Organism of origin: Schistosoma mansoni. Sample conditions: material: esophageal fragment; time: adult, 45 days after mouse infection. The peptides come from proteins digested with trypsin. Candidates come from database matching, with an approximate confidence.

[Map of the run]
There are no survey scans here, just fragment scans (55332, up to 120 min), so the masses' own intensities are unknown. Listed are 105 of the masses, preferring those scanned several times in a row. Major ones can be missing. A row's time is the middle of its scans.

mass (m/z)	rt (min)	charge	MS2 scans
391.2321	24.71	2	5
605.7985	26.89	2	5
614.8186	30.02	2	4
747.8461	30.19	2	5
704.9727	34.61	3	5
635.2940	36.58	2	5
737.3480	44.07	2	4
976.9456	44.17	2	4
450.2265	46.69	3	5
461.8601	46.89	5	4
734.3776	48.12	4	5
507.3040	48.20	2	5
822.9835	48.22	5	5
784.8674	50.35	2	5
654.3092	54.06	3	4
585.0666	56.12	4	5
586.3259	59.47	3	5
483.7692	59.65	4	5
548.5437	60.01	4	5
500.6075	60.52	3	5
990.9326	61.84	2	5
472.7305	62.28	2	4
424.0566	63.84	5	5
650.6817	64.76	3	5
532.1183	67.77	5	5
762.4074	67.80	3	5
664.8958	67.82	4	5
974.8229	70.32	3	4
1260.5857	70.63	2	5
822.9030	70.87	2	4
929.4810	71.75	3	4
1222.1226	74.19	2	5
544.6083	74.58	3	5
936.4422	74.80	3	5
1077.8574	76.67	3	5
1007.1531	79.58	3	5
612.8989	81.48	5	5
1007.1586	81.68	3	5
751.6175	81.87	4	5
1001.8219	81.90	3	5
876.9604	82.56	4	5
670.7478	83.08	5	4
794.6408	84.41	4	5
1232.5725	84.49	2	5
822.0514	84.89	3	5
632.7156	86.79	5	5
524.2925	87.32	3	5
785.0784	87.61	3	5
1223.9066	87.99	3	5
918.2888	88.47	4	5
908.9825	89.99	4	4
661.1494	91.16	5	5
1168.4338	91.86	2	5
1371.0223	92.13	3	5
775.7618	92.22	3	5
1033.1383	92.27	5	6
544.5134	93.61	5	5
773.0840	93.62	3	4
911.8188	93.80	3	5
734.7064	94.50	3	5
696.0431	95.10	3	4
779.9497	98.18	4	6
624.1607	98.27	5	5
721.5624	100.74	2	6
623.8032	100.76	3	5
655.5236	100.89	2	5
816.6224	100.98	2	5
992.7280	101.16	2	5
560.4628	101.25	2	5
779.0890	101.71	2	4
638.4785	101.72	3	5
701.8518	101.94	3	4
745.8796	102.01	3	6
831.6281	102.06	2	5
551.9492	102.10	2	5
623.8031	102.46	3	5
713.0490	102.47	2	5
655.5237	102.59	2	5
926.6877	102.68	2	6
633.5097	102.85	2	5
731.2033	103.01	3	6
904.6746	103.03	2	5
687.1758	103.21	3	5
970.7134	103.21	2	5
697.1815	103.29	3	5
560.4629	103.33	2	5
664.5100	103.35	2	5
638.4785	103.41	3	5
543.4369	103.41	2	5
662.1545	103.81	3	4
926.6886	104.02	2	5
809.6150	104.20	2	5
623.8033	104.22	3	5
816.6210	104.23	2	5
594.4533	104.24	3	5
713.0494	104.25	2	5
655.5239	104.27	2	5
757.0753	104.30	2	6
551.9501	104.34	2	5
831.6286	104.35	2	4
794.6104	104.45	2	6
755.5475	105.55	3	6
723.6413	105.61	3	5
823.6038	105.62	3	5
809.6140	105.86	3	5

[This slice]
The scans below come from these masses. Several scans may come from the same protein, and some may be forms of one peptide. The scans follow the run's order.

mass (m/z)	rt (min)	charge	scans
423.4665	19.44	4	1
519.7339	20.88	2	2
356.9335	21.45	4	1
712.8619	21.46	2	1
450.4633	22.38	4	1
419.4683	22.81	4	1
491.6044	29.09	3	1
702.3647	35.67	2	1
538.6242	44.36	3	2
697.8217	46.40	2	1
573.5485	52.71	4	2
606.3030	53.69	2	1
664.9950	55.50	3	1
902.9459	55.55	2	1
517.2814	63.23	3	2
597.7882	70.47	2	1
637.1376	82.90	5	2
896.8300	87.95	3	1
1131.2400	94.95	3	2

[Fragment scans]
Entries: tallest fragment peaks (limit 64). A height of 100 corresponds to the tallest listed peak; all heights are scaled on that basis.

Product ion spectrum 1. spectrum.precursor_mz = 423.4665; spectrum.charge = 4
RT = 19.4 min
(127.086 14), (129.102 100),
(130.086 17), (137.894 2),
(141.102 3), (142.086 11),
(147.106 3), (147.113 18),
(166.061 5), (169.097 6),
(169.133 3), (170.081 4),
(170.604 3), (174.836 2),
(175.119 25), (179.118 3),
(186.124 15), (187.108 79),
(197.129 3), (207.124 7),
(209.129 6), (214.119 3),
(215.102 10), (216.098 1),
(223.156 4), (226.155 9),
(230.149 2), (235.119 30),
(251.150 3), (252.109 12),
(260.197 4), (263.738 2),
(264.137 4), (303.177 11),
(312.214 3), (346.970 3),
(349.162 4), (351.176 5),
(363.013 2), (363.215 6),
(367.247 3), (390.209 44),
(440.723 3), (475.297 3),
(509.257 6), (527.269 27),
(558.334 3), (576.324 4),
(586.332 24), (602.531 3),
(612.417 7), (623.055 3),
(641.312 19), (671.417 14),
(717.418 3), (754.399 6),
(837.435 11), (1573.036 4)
Proposed peptides: {"DVKPHNVM[+15.9949]INHSQR": "very strong"}
From: non-specific serine/threonine protein kinase (G4VR11)
Matched peaks: y1 at 175.119 | y2 at 303.177 | y3 at 390.209 | y4 at 527.269 | y4^2 at 264.137 | y5 at 641.312 | y6 at 754.399 | b2 at 215.102 | y4-18 at 509.257 | y7-64 at 837.435 | a2 at 187.108 | internal PHN at 349.162 | internal HNV at 351.176 | internal KPH at 363.215

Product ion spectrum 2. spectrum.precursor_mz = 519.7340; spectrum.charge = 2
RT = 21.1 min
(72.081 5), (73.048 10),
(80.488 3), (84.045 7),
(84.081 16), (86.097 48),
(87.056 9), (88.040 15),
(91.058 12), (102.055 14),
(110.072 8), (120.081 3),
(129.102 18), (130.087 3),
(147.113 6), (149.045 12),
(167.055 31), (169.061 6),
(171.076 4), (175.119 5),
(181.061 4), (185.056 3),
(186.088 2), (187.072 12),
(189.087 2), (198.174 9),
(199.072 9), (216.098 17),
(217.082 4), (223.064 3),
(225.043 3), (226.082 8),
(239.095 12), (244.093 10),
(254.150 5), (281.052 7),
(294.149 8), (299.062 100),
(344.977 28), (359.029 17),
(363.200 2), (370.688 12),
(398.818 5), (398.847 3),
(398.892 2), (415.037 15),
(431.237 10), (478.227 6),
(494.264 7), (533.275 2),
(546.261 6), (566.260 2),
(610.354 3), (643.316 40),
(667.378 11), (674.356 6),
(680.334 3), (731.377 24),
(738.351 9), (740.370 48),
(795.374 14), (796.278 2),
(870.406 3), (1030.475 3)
Proposed peptides: {"NEGPM[+15.9949]SLM[+15.9949]K": "very strong"}
From: ADP/ATP translocase (A0A3Q0KI71)
Matched peaks: y1 at 147.113 | y2 at 294.149 | y4 at 494.264 | y6 at 738.351 | y7 at 795.374 | b2 at 244.093 | y1-18 at 129.102 | y1-17 at 130.087 | y6-64 at 674.356 | y7-64 at 731.377 | b2-18 at 226.082 | a1 at 87.056 | a2 at 216.098 | imm(E-18) at 84.045 | imm(K-17) at 84.081 | imm(L/I) at 86.097 | imm(E) at 102.055

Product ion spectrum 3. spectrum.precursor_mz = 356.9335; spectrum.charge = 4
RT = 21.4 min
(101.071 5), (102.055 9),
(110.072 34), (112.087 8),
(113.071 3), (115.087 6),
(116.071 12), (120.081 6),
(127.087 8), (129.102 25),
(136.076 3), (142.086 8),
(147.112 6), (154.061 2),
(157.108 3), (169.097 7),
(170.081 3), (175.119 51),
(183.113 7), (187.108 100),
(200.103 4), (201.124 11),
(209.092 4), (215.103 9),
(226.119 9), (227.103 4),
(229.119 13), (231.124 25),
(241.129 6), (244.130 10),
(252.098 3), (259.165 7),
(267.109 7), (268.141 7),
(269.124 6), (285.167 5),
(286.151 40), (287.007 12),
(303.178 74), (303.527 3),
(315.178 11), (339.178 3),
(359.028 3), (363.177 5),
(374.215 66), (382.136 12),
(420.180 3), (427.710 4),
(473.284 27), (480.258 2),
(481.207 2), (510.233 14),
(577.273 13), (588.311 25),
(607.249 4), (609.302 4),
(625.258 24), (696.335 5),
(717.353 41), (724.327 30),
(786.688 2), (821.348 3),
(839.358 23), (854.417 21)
Proposed peptides: {"IDVDKHEDVAQR": "very strong"}
From: Putative thioredoxin-like protein (G4VMK4)
Matched peaks: y1 at 175.119 | y2 at 303.178 | y3 at 374.215 | y4 at 473.284 | y5 at 588.311 | y6 at 717.353 | y7 at 854.417 | y7^2 at 427.710 | b2 at 229.119 | y1-18 at 157.108 | y2-18 at 285.167 | y2-17 at 286.151 | a2 at 201.124 | internal DV-28 at 187.108 | internal AQ at 200.103 | internal DV at 215.103 | internal DK at 244.130 | internal HE at 267.109 | internal HED at 382.136 | internal VDKH at 480.258 | internal HEDV at 481.207 | internal DKHE at 510.233 | imm(Q) at 101.071 | imm(E) at 102.055 | imm(H) at 110.072 | imm(R-17) at 112.087

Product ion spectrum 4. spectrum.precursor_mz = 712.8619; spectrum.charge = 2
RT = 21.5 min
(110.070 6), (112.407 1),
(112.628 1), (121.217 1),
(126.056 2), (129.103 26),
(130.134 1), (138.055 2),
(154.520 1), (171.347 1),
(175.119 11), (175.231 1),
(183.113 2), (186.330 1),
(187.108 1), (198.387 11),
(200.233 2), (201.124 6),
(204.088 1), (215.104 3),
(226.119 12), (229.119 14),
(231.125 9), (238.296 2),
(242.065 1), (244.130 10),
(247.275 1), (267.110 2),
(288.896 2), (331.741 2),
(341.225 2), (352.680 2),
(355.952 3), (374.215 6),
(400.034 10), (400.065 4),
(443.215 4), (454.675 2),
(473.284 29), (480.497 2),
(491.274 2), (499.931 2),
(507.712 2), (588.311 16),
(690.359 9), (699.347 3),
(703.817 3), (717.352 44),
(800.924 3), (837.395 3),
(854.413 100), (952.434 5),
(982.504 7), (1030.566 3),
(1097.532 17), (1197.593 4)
The same neutral mass as scan 3, in a different charge state and at about the same time. Shared peaks include scan 3's b2, y1, y3, y4, y5, y6 and y7.
Proposed peptides: {"IDVDKHEDVAQR": "very strong"}
From: Putative thioredoxin-like protein (G4VMK4)
Matched peaks: y1 at 175.119 | y3 at 374.215 | y4 at 473.284 | y5 at 588.311 | y6 at 717.352 | y7 at 854.413 | y8 at 982.504 | y9 at 1097.532 | b2 at 229.119 | b4 at 443.215 | b8 at 952.434 | y6-18 at 699.347 | b6-18 at 690.359 | a2 at 201.124 | internal DV-28 at 187.108 | internal DV at 215.104 | internal DK at 244.130 | internal HE at 267.110 | imm(H) at 110.070

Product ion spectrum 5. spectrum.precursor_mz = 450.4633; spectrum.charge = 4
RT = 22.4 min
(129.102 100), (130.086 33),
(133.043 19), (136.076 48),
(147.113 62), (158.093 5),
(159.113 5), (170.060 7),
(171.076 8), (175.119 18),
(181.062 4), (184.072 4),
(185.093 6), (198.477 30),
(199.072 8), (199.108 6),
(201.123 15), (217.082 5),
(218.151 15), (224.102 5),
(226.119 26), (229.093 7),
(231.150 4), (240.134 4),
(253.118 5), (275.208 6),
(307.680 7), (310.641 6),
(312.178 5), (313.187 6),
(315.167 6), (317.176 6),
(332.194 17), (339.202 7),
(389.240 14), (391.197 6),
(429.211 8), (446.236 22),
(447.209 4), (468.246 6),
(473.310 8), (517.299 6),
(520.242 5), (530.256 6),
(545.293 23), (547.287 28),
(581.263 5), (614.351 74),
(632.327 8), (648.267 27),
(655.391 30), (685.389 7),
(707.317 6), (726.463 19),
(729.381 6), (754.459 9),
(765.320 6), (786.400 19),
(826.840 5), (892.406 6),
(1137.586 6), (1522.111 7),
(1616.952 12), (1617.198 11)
Proposed peptides: {"KFDEKEDISC[+57.0215]TNNAK": "very strong"}
From: Putative beta-1,4-galactosyltransferase (G4VJK6)
Matched peaks: y1 at 147.113 | y2 at 218.151 | y3 at 332.194 | y4 at 446.236 | y5 at 547.287 | y6 at 707.317 | b3 at 391.197 | b4 at 520.242 | b7 at 892.406 | y1-18 at 129.102 | y1-17 at 130.086 | y2-17 at 201.123 | y3-17 at 315.167 | y4-17 at 429.211 | y5-17 at 530.256 | imm(C(cam)) at 133.043

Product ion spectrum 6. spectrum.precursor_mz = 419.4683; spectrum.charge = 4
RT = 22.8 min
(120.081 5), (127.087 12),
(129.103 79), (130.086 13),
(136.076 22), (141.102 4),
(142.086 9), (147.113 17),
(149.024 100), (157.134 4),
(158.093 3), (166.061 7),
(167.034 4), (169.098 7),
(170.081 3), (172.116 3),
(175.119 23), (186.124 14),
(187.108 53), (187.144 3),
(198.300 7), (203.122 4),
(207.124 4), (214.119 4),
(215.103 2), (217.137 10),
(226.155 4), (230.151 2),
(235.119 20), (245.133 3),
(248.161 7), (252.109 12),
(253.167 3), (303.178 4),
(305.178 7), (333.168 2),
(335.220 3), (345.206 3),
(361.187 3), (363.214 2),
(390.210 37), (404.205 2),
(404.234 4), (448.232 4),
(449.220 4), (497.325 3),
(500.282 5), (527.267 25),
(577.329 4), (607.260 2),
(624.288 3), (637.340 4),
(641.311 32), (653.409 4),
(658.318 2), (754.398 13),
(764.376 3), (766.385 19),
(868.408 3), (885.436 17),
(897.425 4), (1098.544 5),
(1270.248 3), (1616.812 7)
Against scan 1, this peptide measures about 15.99 Da lighter. Recurring here: that scan's b2, y1, y2, y3, y4, y5 and y6.
Proposed peptides: {"DVKPHNVMINHSQR": "very strong"}
From: non-specific serine/threonine protein kinase (G4VR11)
Matched peaks: y1 at 175.119 | y2 at 303.178 | y3 at 390.210 | y4 at 527.267 | y5 at 641.311 | y6 at 754.398 | y7 at 885.436 | y9 at 1098.544 | b2 at 215.103 | y1-17 at 158.093 | y5-17 at 624.288 | y7-17 at 868.408 | y11-17^2 at 658.318 | a2 at 187.108 | internal KPH at 363.214 | internal PHNV at 448.232

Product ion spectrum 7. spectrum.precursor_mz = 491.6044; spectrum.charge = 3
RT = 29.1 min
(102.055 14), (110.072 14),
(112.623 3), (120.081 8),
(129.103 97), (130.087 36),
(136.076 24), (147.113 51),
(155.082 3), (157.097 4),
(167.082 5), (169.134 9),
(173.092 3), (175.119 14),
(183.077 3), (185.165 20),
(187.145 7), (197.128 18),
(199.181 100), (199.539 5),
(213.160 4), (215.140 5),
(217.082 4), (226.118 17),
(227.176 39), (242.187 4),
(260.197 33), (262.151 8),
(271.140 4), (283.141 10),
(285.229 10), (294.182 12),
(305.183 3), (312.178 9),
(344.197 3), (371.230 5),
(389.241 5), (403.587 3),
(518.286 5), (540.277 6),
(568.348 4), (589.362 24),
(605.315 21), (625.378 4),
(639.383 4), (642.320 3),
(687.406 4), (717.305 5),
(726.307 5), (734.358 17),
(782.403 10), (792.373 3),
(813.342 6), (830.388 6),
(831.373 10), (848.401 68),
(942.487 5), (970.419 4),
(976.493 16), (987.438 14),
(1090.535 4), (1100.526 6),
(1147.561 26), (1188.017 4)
Proposed peptides: {"ILVGNKNESEELK": "very strong"}
From: Putative rab15, 13, 10, 1, 35, 5, and (A0A3Q0KM10)
Matched peaks: y1 at 147.113 | y2 at 260.197 | y3 at 389.241 | y4 at 518.286 | y5 at 605.315 | y6 at 734.358 | y7 at 848.401 | y8 at 976.493 | y9 at 1090.535 | y10 at 1147.561 | b2 at 227.176 | y1-18 at 129.103 | y1-17 at 130.087 | y2-18 at 242.187 | y3-18 at 371.230 | y7-18 at 830.388 | y7-17 at 831.373 | a2 at 199.181 | internal VG at 157.097 | internal LV-28 at 185.165 | internal LV at 213.160 | internal ES at 217.082 | internal VGN at 271.140 | imm(E) at 102.055

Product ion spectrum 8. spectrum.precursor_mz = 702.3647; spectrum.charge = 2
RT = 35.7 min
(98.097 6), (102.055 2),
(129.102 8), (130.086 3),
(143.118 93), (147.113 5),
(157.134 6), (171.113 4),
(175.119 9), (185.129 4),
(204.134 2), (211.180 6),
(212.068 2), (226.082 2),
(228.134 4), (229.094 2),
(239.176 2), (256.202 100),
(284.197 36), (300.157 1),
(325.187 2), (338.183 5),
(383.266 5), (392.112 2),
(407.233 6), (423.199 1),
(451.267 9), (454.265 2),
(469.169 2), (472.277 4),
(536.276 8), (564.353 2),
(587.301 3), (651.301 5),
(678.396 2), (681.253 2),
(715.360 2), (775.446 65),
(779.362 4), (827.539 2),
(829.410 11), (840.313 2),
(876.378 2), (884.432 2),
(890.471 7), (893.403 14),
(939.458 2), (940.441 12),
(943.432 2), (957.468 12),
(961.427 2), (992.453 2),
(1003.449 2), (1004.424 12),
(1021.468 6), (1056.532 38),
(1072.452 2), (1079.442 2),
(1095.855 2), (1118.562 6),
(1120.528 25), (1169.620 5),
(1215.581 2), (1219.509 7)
Proposed peptides: {"[+57.0215]-LLVQNQDEM[+15.9949]IK": "strong"}
From: ADP/ATP translocase (A0A3Q0KI71)
Matched peaks: y1 at 147.113 | y3 at 407.233 | y4 at 536.276 | y5 at 651.301 | y6 at 779.362 | y7 at 893.403 | y8 at 1021.468 | y9 at 1120.528 | b1 at 171.113 | b2 at 284.197 | b3 at 383.266 | y1-18 at 129.102 | y1-17 at 130.086 | y4-64 at 472.277 | y5-64 at 587.301 | y6-64 at 715.360 | y7-64 at 829.410 | y7-17 at 876.378 | y8-64 at 957.468 | y8-18 at 1003.449 | y9-64 at 1056.532 | y10-64 at 1169.620 | a1 at 143.118 | a2 at 256.202 | internal VQ at 228.134 | internal DEM[+15.9949] at 392.112 | imm(E) at 102.055

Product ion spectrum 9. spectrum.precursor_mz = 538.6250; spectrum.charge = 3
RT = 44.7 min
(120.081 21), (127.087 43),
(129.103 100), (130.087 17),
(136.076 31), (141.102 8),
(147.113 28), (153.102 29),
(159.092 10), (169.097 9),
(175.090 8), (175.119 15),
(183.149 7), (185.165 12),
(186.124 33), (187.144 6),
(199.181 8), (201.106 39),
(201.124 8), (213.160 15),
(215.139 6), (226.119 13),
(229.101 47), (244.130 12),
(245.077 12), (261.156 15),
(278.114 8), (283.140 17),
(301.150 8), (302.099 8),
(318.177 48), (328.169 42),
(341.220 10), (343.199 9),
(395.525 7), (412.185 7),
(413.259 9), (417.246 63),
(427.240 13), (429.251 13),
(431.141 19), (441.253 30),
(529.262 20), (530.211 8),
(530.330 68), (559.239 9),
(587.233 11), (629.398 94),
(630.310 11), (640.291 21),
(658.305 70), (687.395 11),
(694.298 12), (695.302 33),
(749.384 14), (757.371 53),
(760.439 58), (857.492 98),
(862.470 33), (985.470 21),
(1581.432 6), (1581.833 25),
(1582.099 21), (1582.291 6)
Proposed peptides: {"VKDADEVPMVLVGNK": "very strong"}
From: small monomeric GTPase (Smras1, Q26560)
Matched peaks: y1 at 147.113 | y2 at 261.156 | y3 at 318.177 | y4 at 417.246 | y5 at 530.330 | y6 at 629.398 | y7 at 760.439 | y8 at 857.492 | y8^2 at 429.251 | b3 at 343.199 | b5 at 529.262 | b6 at 658.305 | b7 at 757.371 | b9 at 985.470 | y1-18 at 129.103 | y1-17 at 130.087 | y2-17 at 244.130 | y3-17 at 301.150 | y14-17^2 at 749.384 | b6-18 at 640.291 | a6 at 630.310 | internal VL-28 at 185.165 | internal PM-28 at 201.106 | internal VL at 213.160 | internal PM at 229.101 | internal DE at 245.077 | internal DAD at 302.099 | internal VPM at 328.169 | internal VPMV at 427.240 | internal DADE at 431.141 | internal PMVL at 441.253

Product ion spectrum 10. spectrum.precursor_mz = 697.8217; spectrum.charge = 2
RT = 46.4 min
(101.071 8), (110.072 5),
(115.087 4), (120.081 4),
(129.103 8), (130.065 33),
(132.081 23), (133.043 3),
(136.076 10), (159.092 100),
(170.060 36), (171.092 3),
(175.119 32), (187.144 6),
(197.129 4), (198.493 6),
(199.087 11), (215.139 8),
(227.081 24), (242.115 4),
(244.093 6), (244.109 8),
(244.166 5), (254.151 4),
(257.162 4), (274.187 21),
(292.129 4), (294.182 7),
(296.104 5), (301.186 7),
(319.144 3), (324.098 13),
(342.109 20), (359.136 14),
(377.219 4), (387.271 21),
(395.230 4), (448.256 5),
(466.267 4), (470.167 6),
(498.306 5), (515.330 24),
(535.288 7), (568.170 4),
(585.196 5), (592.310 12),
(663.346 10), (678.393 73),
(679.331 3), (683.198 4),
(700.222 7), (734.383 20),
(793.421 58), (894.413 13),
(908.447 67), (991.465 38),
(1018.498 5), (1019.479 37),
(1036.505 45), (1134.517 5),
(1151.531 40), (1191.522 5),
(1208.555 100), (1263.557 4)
Proposed peptides: {"WGDQDDYQIVR": "very strong"}
From: non-specific serine/threonine protein kinase (G4VR11)
Matched peaks: y1 at 175.119 | y2 at 274.187 | y3 at 387.271 | y4 at 515.330 | y5 at 678.393 | y6 at 793.421 | y7 at 908.447 | y8 at 1036.505 | y9 at 1151.531 | y10 at 1208.555 | b2 at 244.109 | b3 at 359.136 | y2-17 at 257.162 | y4-17 at 498.306 | y8-18 at 1018.498 | y8-17 at 1019.479 | y10-17 at 1191.522 | b4-17 at 470.167 | b5-17 at 585.196 | b6-17 at 700.222 | internal DQ at 244.093 | internal YQ at 292.129 | imm(Q) at 101.071 | imm(Y) at 136.076 | imm(W) at 159.092
Likely interfering peptide: LTGTPPVTAC[+57.0215]TPC[+57.0215]AAGSFGPK (3+, m/z 697.34): b2 at 215.139 | y2 at 244.166 | y3 at 301.186 | y4 at 448.256 | y5 at 535.288 | y6 at 592.310 | y7 at 663.346 | y8 at 734.383 | y9 at 894.413 | y10 at 991.465

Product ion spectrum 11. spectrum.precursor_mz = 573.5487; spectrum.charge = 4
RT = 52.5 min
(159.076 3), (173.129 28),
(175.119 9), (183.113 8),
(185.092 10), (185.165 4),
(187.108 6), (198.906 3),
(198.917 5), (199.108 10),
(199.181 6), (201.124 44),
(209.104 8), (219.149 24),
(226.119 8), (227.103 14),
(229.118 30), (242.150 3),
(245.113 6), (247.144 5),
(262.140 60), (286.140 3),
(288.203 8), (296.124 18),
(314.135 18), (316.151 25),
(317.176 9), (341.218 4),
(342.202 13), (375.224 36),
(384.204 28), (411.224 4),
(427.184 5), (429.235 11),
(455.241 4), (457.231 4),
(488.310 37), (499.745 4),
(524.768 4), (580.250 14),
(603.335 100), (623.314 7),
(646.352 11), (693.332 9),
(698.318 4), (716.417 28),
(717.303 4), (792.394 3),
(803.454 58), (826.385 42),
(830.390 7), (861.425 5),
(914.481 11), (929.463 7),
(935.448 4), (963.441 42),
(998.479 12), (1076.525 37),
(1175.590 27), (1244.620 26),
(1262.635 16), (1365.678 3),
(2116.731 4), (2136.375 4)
Proposed peptides: {"FVHAENQHLVSPESLDLLDK": "very strong"}
From: non-specific serine/threonine protein kinase (G4VR11)
Matched peaks: y2 at 262.140 | y3 at 375.224 | y4 at 488.310 | y5 at 603.335 | y6 at 716.417 | y7 at 803.454 | b2 at 247.144 | b3 at 384.204 | b4 at 455.241 | b6 at 698.318 | b7 at 826.385 | b8 at 963.441 | b9 at 1076.525 | b10 at 1175.590 | b11 at 1262.635 | y2-17 at 245.113 | y8-18 at 914.481 | b11-18 at 1244.620 | b11-17^2 at 623.314 | a2 at 219.149 | a8 at 935.448 | internal SL-28 at 173.129 | internal SL-18 at 183.113 | internal SP at 185.092 | internal VS at 187.108 | internal PE-28 at 199.108 | internal SL at 201.124 | internal HA at 209.104 | internal PE at 227.103 | internal LD at 229.118 | internal SPE-18 at 296.124 | internal SPE at 314.135 | internal SLD at 316.151 | internal LDL at 342.202 | internal SLDL at 429.235 | internal DLLD at 457.231

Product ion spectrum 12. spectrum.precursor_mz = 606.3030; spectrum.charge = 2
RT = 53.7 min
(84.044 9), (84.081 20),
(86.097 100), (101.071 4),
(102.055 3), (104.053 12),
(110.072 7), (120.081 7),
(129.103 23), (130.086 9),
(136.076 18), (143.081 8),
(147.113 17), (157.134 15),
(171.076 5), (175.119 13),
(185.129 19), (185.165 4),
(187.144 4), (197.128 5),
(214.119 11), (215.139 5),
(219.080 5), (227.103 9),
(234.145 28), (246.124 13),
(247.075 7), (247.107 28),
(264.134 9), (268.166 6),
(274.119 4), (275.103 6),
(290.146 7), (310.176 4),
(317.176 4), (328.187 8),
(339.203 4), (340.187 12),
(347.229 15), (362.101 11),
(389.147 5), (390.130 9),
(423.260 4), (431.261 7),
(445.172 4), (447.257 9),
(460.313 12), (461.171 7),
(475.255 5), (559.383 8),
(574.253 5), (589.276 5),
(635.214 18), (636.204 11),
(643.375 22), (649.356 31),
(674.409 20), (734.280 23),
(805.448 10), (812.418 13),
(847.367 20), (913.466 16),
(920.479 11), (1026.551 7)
Proposed peptides: {"QYDMDVLLSK": "very strong"}
From: Putative thioredoxin-like protein (G4VMK4)
Matched peaks: y1 at 147.113 | y2 at 234.145 | y3 at 347.229 | y4 at 460.313 | y5 at 559.383 | y6 at 674.409 | y7 at 805.448 | y8 at 920.479 | y1-18 at 129.103 | y1-17 at 130.086 | b2-18 at 274.119 | b2-17 at 275.103 | b3-18 at 389.147 | b3-17 at 390.130 | b5-18 at 635.214 | b6-18 at 734.280 | b7-18 at 847.367 | a1 at 101.071 | a2 at 264.134 | internal DM-28 at 219.080 | internal DM at 247.075 | internal DVL at 328.187 | internal DMD at 362.101 | internal DMDV at 461.171 | imm(Q-17) at 84.044 | imm(K-17) at 84.081 | imm(L/I) at 86.097 | imm(M) at 104.053 | imm(Y) at 136.076

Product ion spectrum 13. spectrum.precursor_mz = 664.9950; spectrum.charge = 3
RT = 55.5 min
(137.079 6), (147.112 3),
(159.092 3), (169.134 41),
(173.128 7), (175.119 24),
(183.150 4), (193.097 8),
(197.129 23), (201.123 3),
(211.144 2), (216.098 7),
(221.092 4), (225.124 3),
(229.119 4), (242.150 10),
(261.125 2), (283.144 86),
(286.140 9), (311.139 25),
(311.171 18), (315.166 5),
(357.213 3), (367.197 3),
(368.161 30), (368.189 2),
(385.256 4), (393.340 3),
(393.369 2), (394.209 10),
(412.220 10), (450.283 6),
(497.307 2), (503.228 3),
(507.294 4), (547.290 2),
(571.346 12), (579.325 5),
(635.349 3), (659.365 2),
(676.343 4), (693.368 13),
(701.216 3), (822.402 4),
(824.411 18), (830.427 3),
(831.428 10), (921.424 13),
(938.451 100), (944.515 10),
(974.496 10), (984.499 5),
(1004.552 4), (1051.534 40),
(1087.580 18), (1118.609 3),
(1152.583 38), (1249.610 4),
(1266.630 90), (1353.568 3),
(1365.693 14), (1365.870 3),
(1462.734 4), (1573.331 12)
Proposed peptides: {"FYGYPVNTINMNEFKR": "very strong"}
From: Putative thioredoxin-like protein (G4VMK4)
Matched peaks: y1 at 175.119 | y3 at 450.283 | y4 at 579.325 | y5 at 693.368 | y6 at 824.411 | y7 at 938.451 | y8 at 1051.534 | y9 at 1152.583 | y10 at 1266.630 | y11 at 1365.693 | y12 at 1462.734 | b2 at 311.139 | b3 at 368.161 | y5-17 at 676.343 | y7-17 at 921.424 | y10-17 at 1249.610 | a2 at 283.144 | internal PV-28 at 169.134 | internal YG-28 at 193.097 | internal PV at 197.129 | internal NT at 216.098 | internal YG at 221.092 | internal YP at 261.125 | internal PVN at 311.171 | internal VNT at 315.166 | internal PVNT at 412.220

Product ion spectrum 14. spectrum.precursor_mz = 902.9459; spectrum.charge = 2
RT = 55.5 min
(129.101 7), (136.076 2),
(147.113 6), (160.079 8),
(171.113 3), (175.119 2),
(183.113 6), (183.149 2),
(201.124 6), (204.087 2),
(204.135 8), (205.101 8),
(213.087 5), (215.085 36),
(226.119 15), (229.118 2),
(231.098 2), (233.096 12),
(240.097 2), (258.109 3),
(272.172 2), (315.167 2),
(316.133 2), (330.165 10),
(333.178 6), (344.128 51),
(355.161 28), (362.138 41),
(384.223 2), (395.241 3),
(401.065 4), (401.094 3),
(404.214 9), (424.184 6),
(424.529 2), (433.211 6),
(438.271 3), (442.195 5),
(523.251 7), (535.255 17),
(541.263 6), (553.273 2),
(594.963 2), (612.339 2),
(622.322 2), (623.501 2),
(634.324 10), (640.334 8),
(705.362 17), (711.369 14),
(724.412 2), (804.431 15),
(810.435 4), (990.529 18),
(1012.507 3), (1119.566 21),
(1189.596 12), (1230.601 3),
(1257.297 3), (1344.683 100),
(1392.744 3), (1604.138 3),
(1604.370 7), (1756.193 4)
Proposed peptides: {"MTEVPQESVVAVMAEGK": "very strong"}
From: Putative beta-1,4-galactosyltransferase (G4VJK6)
Matched peaks: y1 at 147.113 | y2 at 204.135 | y3 at 333.178 | y4 at 404.214 | y5 at 535.255 | y6 at 634.324 | y7 at 705.362 | y8 at 804.431 | y10 at 990.529 | y11 at 1119.566 | y13 at 1344.683 | b2 at 233.096 | b3 at 362.138 | y1-18 at 129.101 | y3-18 at 315.167 | y12-17 at 1230.601 | b2-18 at 215.085 | b3-18 at 344.128 | a2 at 205.101 | internal VA at 171.113 | internal EV-28 at 201.124 | internal TE-18 at 213.087 | internal PQ at 226.119 | internal EV at 229.118 | internal TE at 231.098 | internal QE-18 at 240.097 | internal QE at 258.109 | internal TEV at 330.165 | internal PQE at 355.161 | internal PQES at 442.195 | internal PQESV at 541.263 | internal PQESVV at 640.334

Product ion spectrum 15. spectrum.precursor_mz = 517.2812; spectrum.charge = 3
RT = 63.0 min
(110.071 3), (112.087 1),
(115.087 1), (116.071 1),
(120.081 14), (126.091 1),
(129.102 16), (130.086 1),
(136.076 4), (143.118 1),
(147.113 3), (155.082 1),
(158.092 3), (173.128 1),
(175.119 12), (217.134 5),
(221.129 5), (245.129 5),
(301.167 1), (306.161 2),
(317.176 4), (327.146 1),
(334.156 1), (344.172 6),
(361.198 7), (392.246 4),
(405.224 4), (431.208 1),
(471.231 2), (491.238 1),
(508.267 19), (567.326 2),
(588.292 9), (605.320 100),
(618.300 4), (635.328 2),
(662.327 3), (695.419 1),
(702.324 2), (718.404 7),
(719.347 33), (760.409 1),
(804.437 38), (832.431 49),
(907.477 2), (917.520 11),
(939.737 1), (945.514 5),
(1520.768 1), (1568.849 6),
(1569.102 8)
Proposed peptides: {"TFRQEGLLPFWR": "weak", "TFRQEGILPFWR": "weak"}
The sequence fits with Ile and with Leu.
From: ADP/ATP translocase (A0A3Q0KI71)
Matched peaks for the leading candidate: y1 at 175.119 | y2 at 361.198 | y3 at 508.267 | y4 at 605.320 | y5 at 718.404 | b3 at 405.224 | b5 at 662.327 | b6 at 719.347 | b7 at 832.431 | b8 at 945.514 | y1-17 at 158.092 | y2-17 at 344.172 | y3-17 at 491.238 | y4-17 at 588.292 | b6-17 at 702.324 | a2 at 221.129 | a7 at 804.437 | a8 at 917.520 | internal PF-28 at 217.134 | internal PF at 245.129 | internal FW-28 at 306.161 | internal FW at 334.156 | internal PFW at 431.208 | internal RQEG at 471.231 | imm(R-17) at 112.087 | imm(F) at 120.081

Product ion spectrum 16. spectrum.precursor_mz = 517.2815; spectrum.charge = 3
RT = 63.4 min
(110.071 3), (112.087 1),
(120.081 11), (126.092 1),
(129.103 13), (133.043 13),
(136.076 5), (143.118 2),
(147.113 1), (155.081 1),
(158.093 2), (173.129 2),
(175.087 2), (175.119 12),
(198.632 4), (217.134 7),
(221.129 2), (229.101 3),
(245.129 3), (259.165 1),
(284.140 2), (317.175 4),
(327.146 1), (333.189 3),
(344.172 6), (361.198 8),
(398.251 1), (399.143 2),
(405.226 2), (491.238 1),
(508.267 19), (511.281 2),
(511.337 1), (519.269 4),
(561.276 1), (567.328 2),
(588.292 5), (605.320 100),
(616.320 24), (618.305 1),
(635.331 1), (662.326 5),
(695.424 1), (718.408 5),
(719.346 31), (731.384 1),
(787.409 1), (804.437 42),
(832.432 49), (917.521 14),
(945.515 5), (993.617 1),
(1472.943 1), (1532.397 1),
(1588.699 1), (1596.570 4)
Proposed peptides: {"TFRQEGLLPFWR": "weak", "TFRQEGILPFWR": "weak"}
The sequence fits with Ile and with Leu.
From: ADP/ATP translocase (A0A3Q0KI71)
Matched peaks for the leading candidate: y1 at 175.119 | y2 at 361.198 | y3 at 508.267 | y4 at 605.320 | y5 at 718.408 | b3 at 405.226 | b5 at 662.326 | b6 at 719.346 | b7 at 832.432 | b8 at 945.515 | y1-17 at 158.093 | y2-17 at 344.172 | y3-17 at 491.238 | y4-17 at 588.292 | a2 at 221.129 | a7 at 804.437 | a8 at 917.521 | parent-18^3 at 511.281 | internal PF-28 at 217.134 | internal PF at 245.129 | internal FRQE at 561.276 | imm(R-17) at 112.087 | imm(F) at 120.081

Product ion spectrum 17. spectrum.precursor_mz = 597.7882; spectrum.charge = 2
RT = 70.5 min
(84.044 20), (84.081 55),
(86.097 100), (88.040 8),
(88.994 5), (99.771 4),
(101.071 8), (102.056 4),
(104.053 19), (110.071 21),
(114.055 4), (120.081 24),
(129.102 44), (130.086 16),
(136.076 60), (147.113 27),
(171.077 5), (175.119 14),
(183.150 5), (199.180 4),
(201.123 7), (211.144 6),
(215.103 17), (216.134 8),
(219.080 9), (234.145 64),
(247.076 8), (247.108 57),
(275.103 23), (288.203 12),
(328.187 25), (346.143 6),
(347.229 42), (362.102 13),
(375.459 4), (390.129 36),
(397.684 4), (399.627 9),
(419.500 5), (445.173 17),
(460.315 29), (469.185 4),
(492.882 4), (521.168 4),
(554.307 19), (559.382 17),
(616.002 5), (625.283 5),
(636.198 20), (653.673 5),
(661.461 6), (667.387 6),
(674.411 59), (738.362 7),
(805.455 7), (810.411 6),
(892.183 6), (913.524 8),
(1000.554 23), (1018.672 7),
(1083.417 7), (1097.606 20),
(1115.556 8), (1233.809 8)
Against scan 12, this peptide measures about 17.03 Da lighter. Shared peaks include scan 12's y1, y2, y3, y4, y5, y6 and y7.
Proposed peptides: {"[-17.0265]-QYDMDVLLSK": "very strong"}
From: Putative thioredoxin-like protein (G4VMK4)
Matched peaks: y1 at 147.113 | y2 at 234.145 | y3 at 347.229 | y4 at 460.315 | y5 at 559.382 | y6 at 674.411 | y7 at 805.455 | b2 at 275.103 | b3 at 390.129 | b4 at 521.168 | b5 at 636.198 | y1-18 at 129.102 | y1-17 at 130.086 | y2-18 at 216.134 | a1 at 84.044 | a2 at 247.108 | internal LS at 201.123 | internal DV at 215.103 | internal DM-28 at 219.080 | internal DM at 247.076 | internal DVL at 328.187 | internal MDV at 346.143 | internal DMD at 362.102 | imm(K-17) at 84.081 | imm(L/I) at 86.097 | imm(D) at 88.040 | imm(Q) at 101.071 | imm(M) at 104.053 | imm(Y) at 136.076

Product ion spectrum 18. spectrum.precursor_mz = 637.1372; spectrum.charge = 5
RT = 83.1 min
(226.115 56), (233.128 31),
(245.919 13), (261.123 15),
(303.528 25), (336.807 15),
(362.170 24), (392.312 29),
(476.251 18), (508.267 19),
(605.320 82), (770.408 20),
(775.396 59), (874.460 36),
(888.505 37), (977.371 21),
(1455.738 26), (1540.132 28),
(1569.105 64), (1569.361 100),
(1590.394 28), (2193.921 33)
Proposed peptides: {"LDKPYTGVIDC[+57.0215]TLRTFRQEGLLPFWR": "weak"}
From: ADP/ATP translocase (A0A3Q0KI71), if the peptide is right
Matched peaks: y3 at 508.267 | y4 at 605.320 | y7 at 888.505 | b7 at 775.396 | b8 at 874.460 | internal PYT at 362.170

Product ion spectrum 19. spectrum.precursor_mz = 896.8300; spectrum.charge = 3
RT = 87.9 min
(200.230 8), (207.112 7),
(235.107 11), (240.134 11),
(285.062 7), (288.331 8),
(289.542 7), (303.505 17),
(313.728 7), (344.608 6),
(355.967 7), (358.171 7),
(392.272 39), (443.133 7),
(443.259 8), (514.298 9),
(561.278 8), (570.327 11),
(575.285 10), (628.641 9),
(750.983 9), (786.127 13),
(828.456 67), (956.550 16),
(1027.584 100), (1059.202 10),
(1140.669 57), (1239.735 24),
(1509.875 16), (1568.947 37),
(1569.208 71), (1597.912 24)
Proposed peptides: {"GLSFAENFLLSGAAAVIAKTAAAPIER": "strong"}
From: ADP/ATP translocase (A0A3Q0KI71)
Matched peaks: y4 at 514.298 | y8 at 828.456 | y9 at 956.550 | y10 at 1027.584 | y11 at 1140.669 | y12 at 1239.735 | y16 at 1509.875 | b3-18 at 240.134 | internal SF-28 at 207.112 | internal SF at 235.107

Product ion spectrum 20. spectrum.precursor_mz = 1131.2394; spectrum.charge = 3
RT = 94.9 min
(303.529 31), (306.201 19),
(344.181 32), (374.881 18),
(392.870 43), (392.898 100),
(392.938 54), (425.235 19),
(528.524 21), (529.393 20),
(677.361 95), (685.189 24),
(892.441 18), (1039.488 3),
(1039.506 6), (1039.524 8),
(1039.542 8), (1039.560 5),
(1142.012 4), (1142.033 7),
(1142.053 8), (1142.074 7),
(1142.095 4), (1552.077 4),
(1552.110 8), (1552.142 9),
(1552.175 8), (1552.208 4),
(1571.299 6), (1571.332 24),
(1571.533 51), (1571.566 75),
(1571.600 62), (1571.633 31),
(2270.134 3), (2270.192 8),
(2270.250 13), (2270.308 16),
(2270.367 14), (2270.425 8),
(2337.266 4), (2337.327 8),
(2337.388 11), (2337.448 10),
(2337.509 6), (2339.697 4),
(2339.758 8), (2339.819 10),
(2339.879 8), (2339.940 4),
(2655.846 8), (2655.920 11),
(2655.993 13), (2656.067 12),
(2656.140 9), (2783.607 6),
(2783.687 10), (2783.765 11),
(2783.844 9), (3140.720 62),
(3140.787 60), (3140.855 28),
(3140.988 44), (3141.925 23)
Proposed peptides: {"[+42.0106]-STLSEQIAIQEAVQNELQQTVFSQPIYER": "weak", "SFGMSTPELTSVNLTRHFQQMGARVQGQQR": "very weak"}
The evidence is split between these peptides.
From: Transcriptional regulator (A0A5K4F4G9), if the peptide is right
Matched peaks for the leading candidate: y5 at 677.361 | y7 at 892.441 | y8 at 1039.524 | b3 at 344.181

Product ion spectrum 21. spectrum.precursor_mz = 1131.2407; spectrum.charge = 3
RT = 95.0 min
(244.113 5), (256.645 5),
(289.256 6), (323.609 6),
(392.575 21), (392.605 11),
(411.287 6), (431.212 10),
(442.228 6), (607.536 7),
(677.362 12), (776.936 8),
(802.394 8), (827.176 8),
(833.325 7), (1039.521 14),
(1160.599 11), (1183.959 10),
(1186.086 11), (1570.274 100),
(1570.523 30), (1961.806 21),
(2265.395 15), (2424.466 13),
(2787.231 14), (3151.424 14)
Proposed peptides: {"[+42.0106]-STLSEQIAIQEAVQNELQQTVFSQPIYER": "weak"}
From: Transcriptional regulator (A0A5K4F4G9), if the peptide is right
Matched peaks: y5 at 677.362 | y8 at 1039.521 | b4 at 431.212

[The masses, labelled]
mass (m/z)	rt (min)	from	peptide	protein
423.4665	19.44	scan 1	DVKPHNVM[+15.9949]INHSQR	non-specific serine/threonine protein kinase (G4VR11)
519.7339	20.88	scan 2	NEGPM[+15.9949]SLM[+15.9949]K	ADP/ATP translocase (A0A3Q0KI71)
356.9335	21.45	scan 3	IDVDKHEDVAQR	Putative thioredoxin-like protein (G4VMK4)
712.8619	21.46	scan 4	IDVDKHEDVAQR	Putative thioredoxin-like protein (G4VMK4)
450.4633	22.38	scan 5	KFDEKEDISC[+57.0215]TNNAK	Putative beta-1,4-galactosyltransferase (G4VJK6)
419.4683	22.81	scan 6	DVKPHNVMINHSQR	non-specific serine/threonine protein kinase (G4VR11)
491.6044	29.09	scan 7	ILVGNKNESEELK	Putative rab15, 13, 10, 1, 35, 5, and (A0A3Q0KM10)
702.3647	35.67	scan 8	[+57.0215]-LLVQNQDEM[+15.9949]IK	ADP/ATP translocase (A0A3Q0KI71)
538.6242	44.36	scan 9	VKDADEVPMVLVGNK	Smras1
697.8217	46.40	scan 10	WGDQDDYQIVR	non-specific serine/threonine protein kinase (G4VR11)
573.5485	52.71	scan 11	FVHAENQHLVSPESLDLLDK	non-specific serine/threonine protein kinase (G4VR11)
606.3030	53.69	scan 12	QYDMDVLLSK	Putative thioredoxin-like protein (G4VMK4)
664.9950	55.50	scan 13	FYGYPVNTINMNEFKR	Putative thioredoxin-like protein (G4VMK4)
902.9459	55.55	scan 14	MTEVPQESVVAVMAEGK	Putative beta-1,4-galactosyltransferase (G4VJK6)
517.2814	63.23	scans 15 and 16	TFRQEGLLPFWR (I or L uncertain)	ADP/ATP translocase (A0A3Q0KI71)
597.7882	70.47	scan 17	[-17.0265]-QYDMDVLLSK	Putative thioredoxin-like protein (G4VMK4)
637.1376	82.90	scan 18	LDKPYTGVIDC[+57.0215]TLRTFRQEGLLPFWR (uncertain)	ADP/ATP translocase (A0A3Q0KI71), if the peptide is right
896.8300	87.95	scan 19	GLSFAENFLLSGAAAVIAKTAAAPIER	ADP/ATP translocase (A0A3Q0KI71)
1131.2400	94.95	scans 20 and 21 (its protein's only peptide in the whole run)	[+42.0106]-STLSEQIAIQEAVQNELQQTVFSQPIYER (uncertain)	Transcriptional regulator (A0A5K4F4G9), if the peptide is right (rests on one peptide)

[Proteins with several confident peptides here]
- Scans 1, 6, 10 and 11: 3 peptides of non-specific serine/threonine protein kinase (G4VR11). These scans cover residues 31-41, 154-167 and 282-301 of its 357 residues.
- Scans 2, 8, 15, 16 and 19: 4 peptides of ADP/ATP translocase (A0A3Q0KI71). These scans cover residues 10-36, 39-49, 67-78 and 266-274 of its 311 residues. Scan 18 may belong here too.
- Scans 3, 4, 12, 13 and 17: 3 peptides of Putative thioredoxin-like protein (G4VMK4). These scans cover residues 64-75, 132-141 and 278-293 of its 303 residues.
- Scans 5 and 14: 2 peptides of Putative beta-1,4-galactosyltransferase (G4VJK6). These scans cover residues 4-18 and 124-140 of its 182 residues.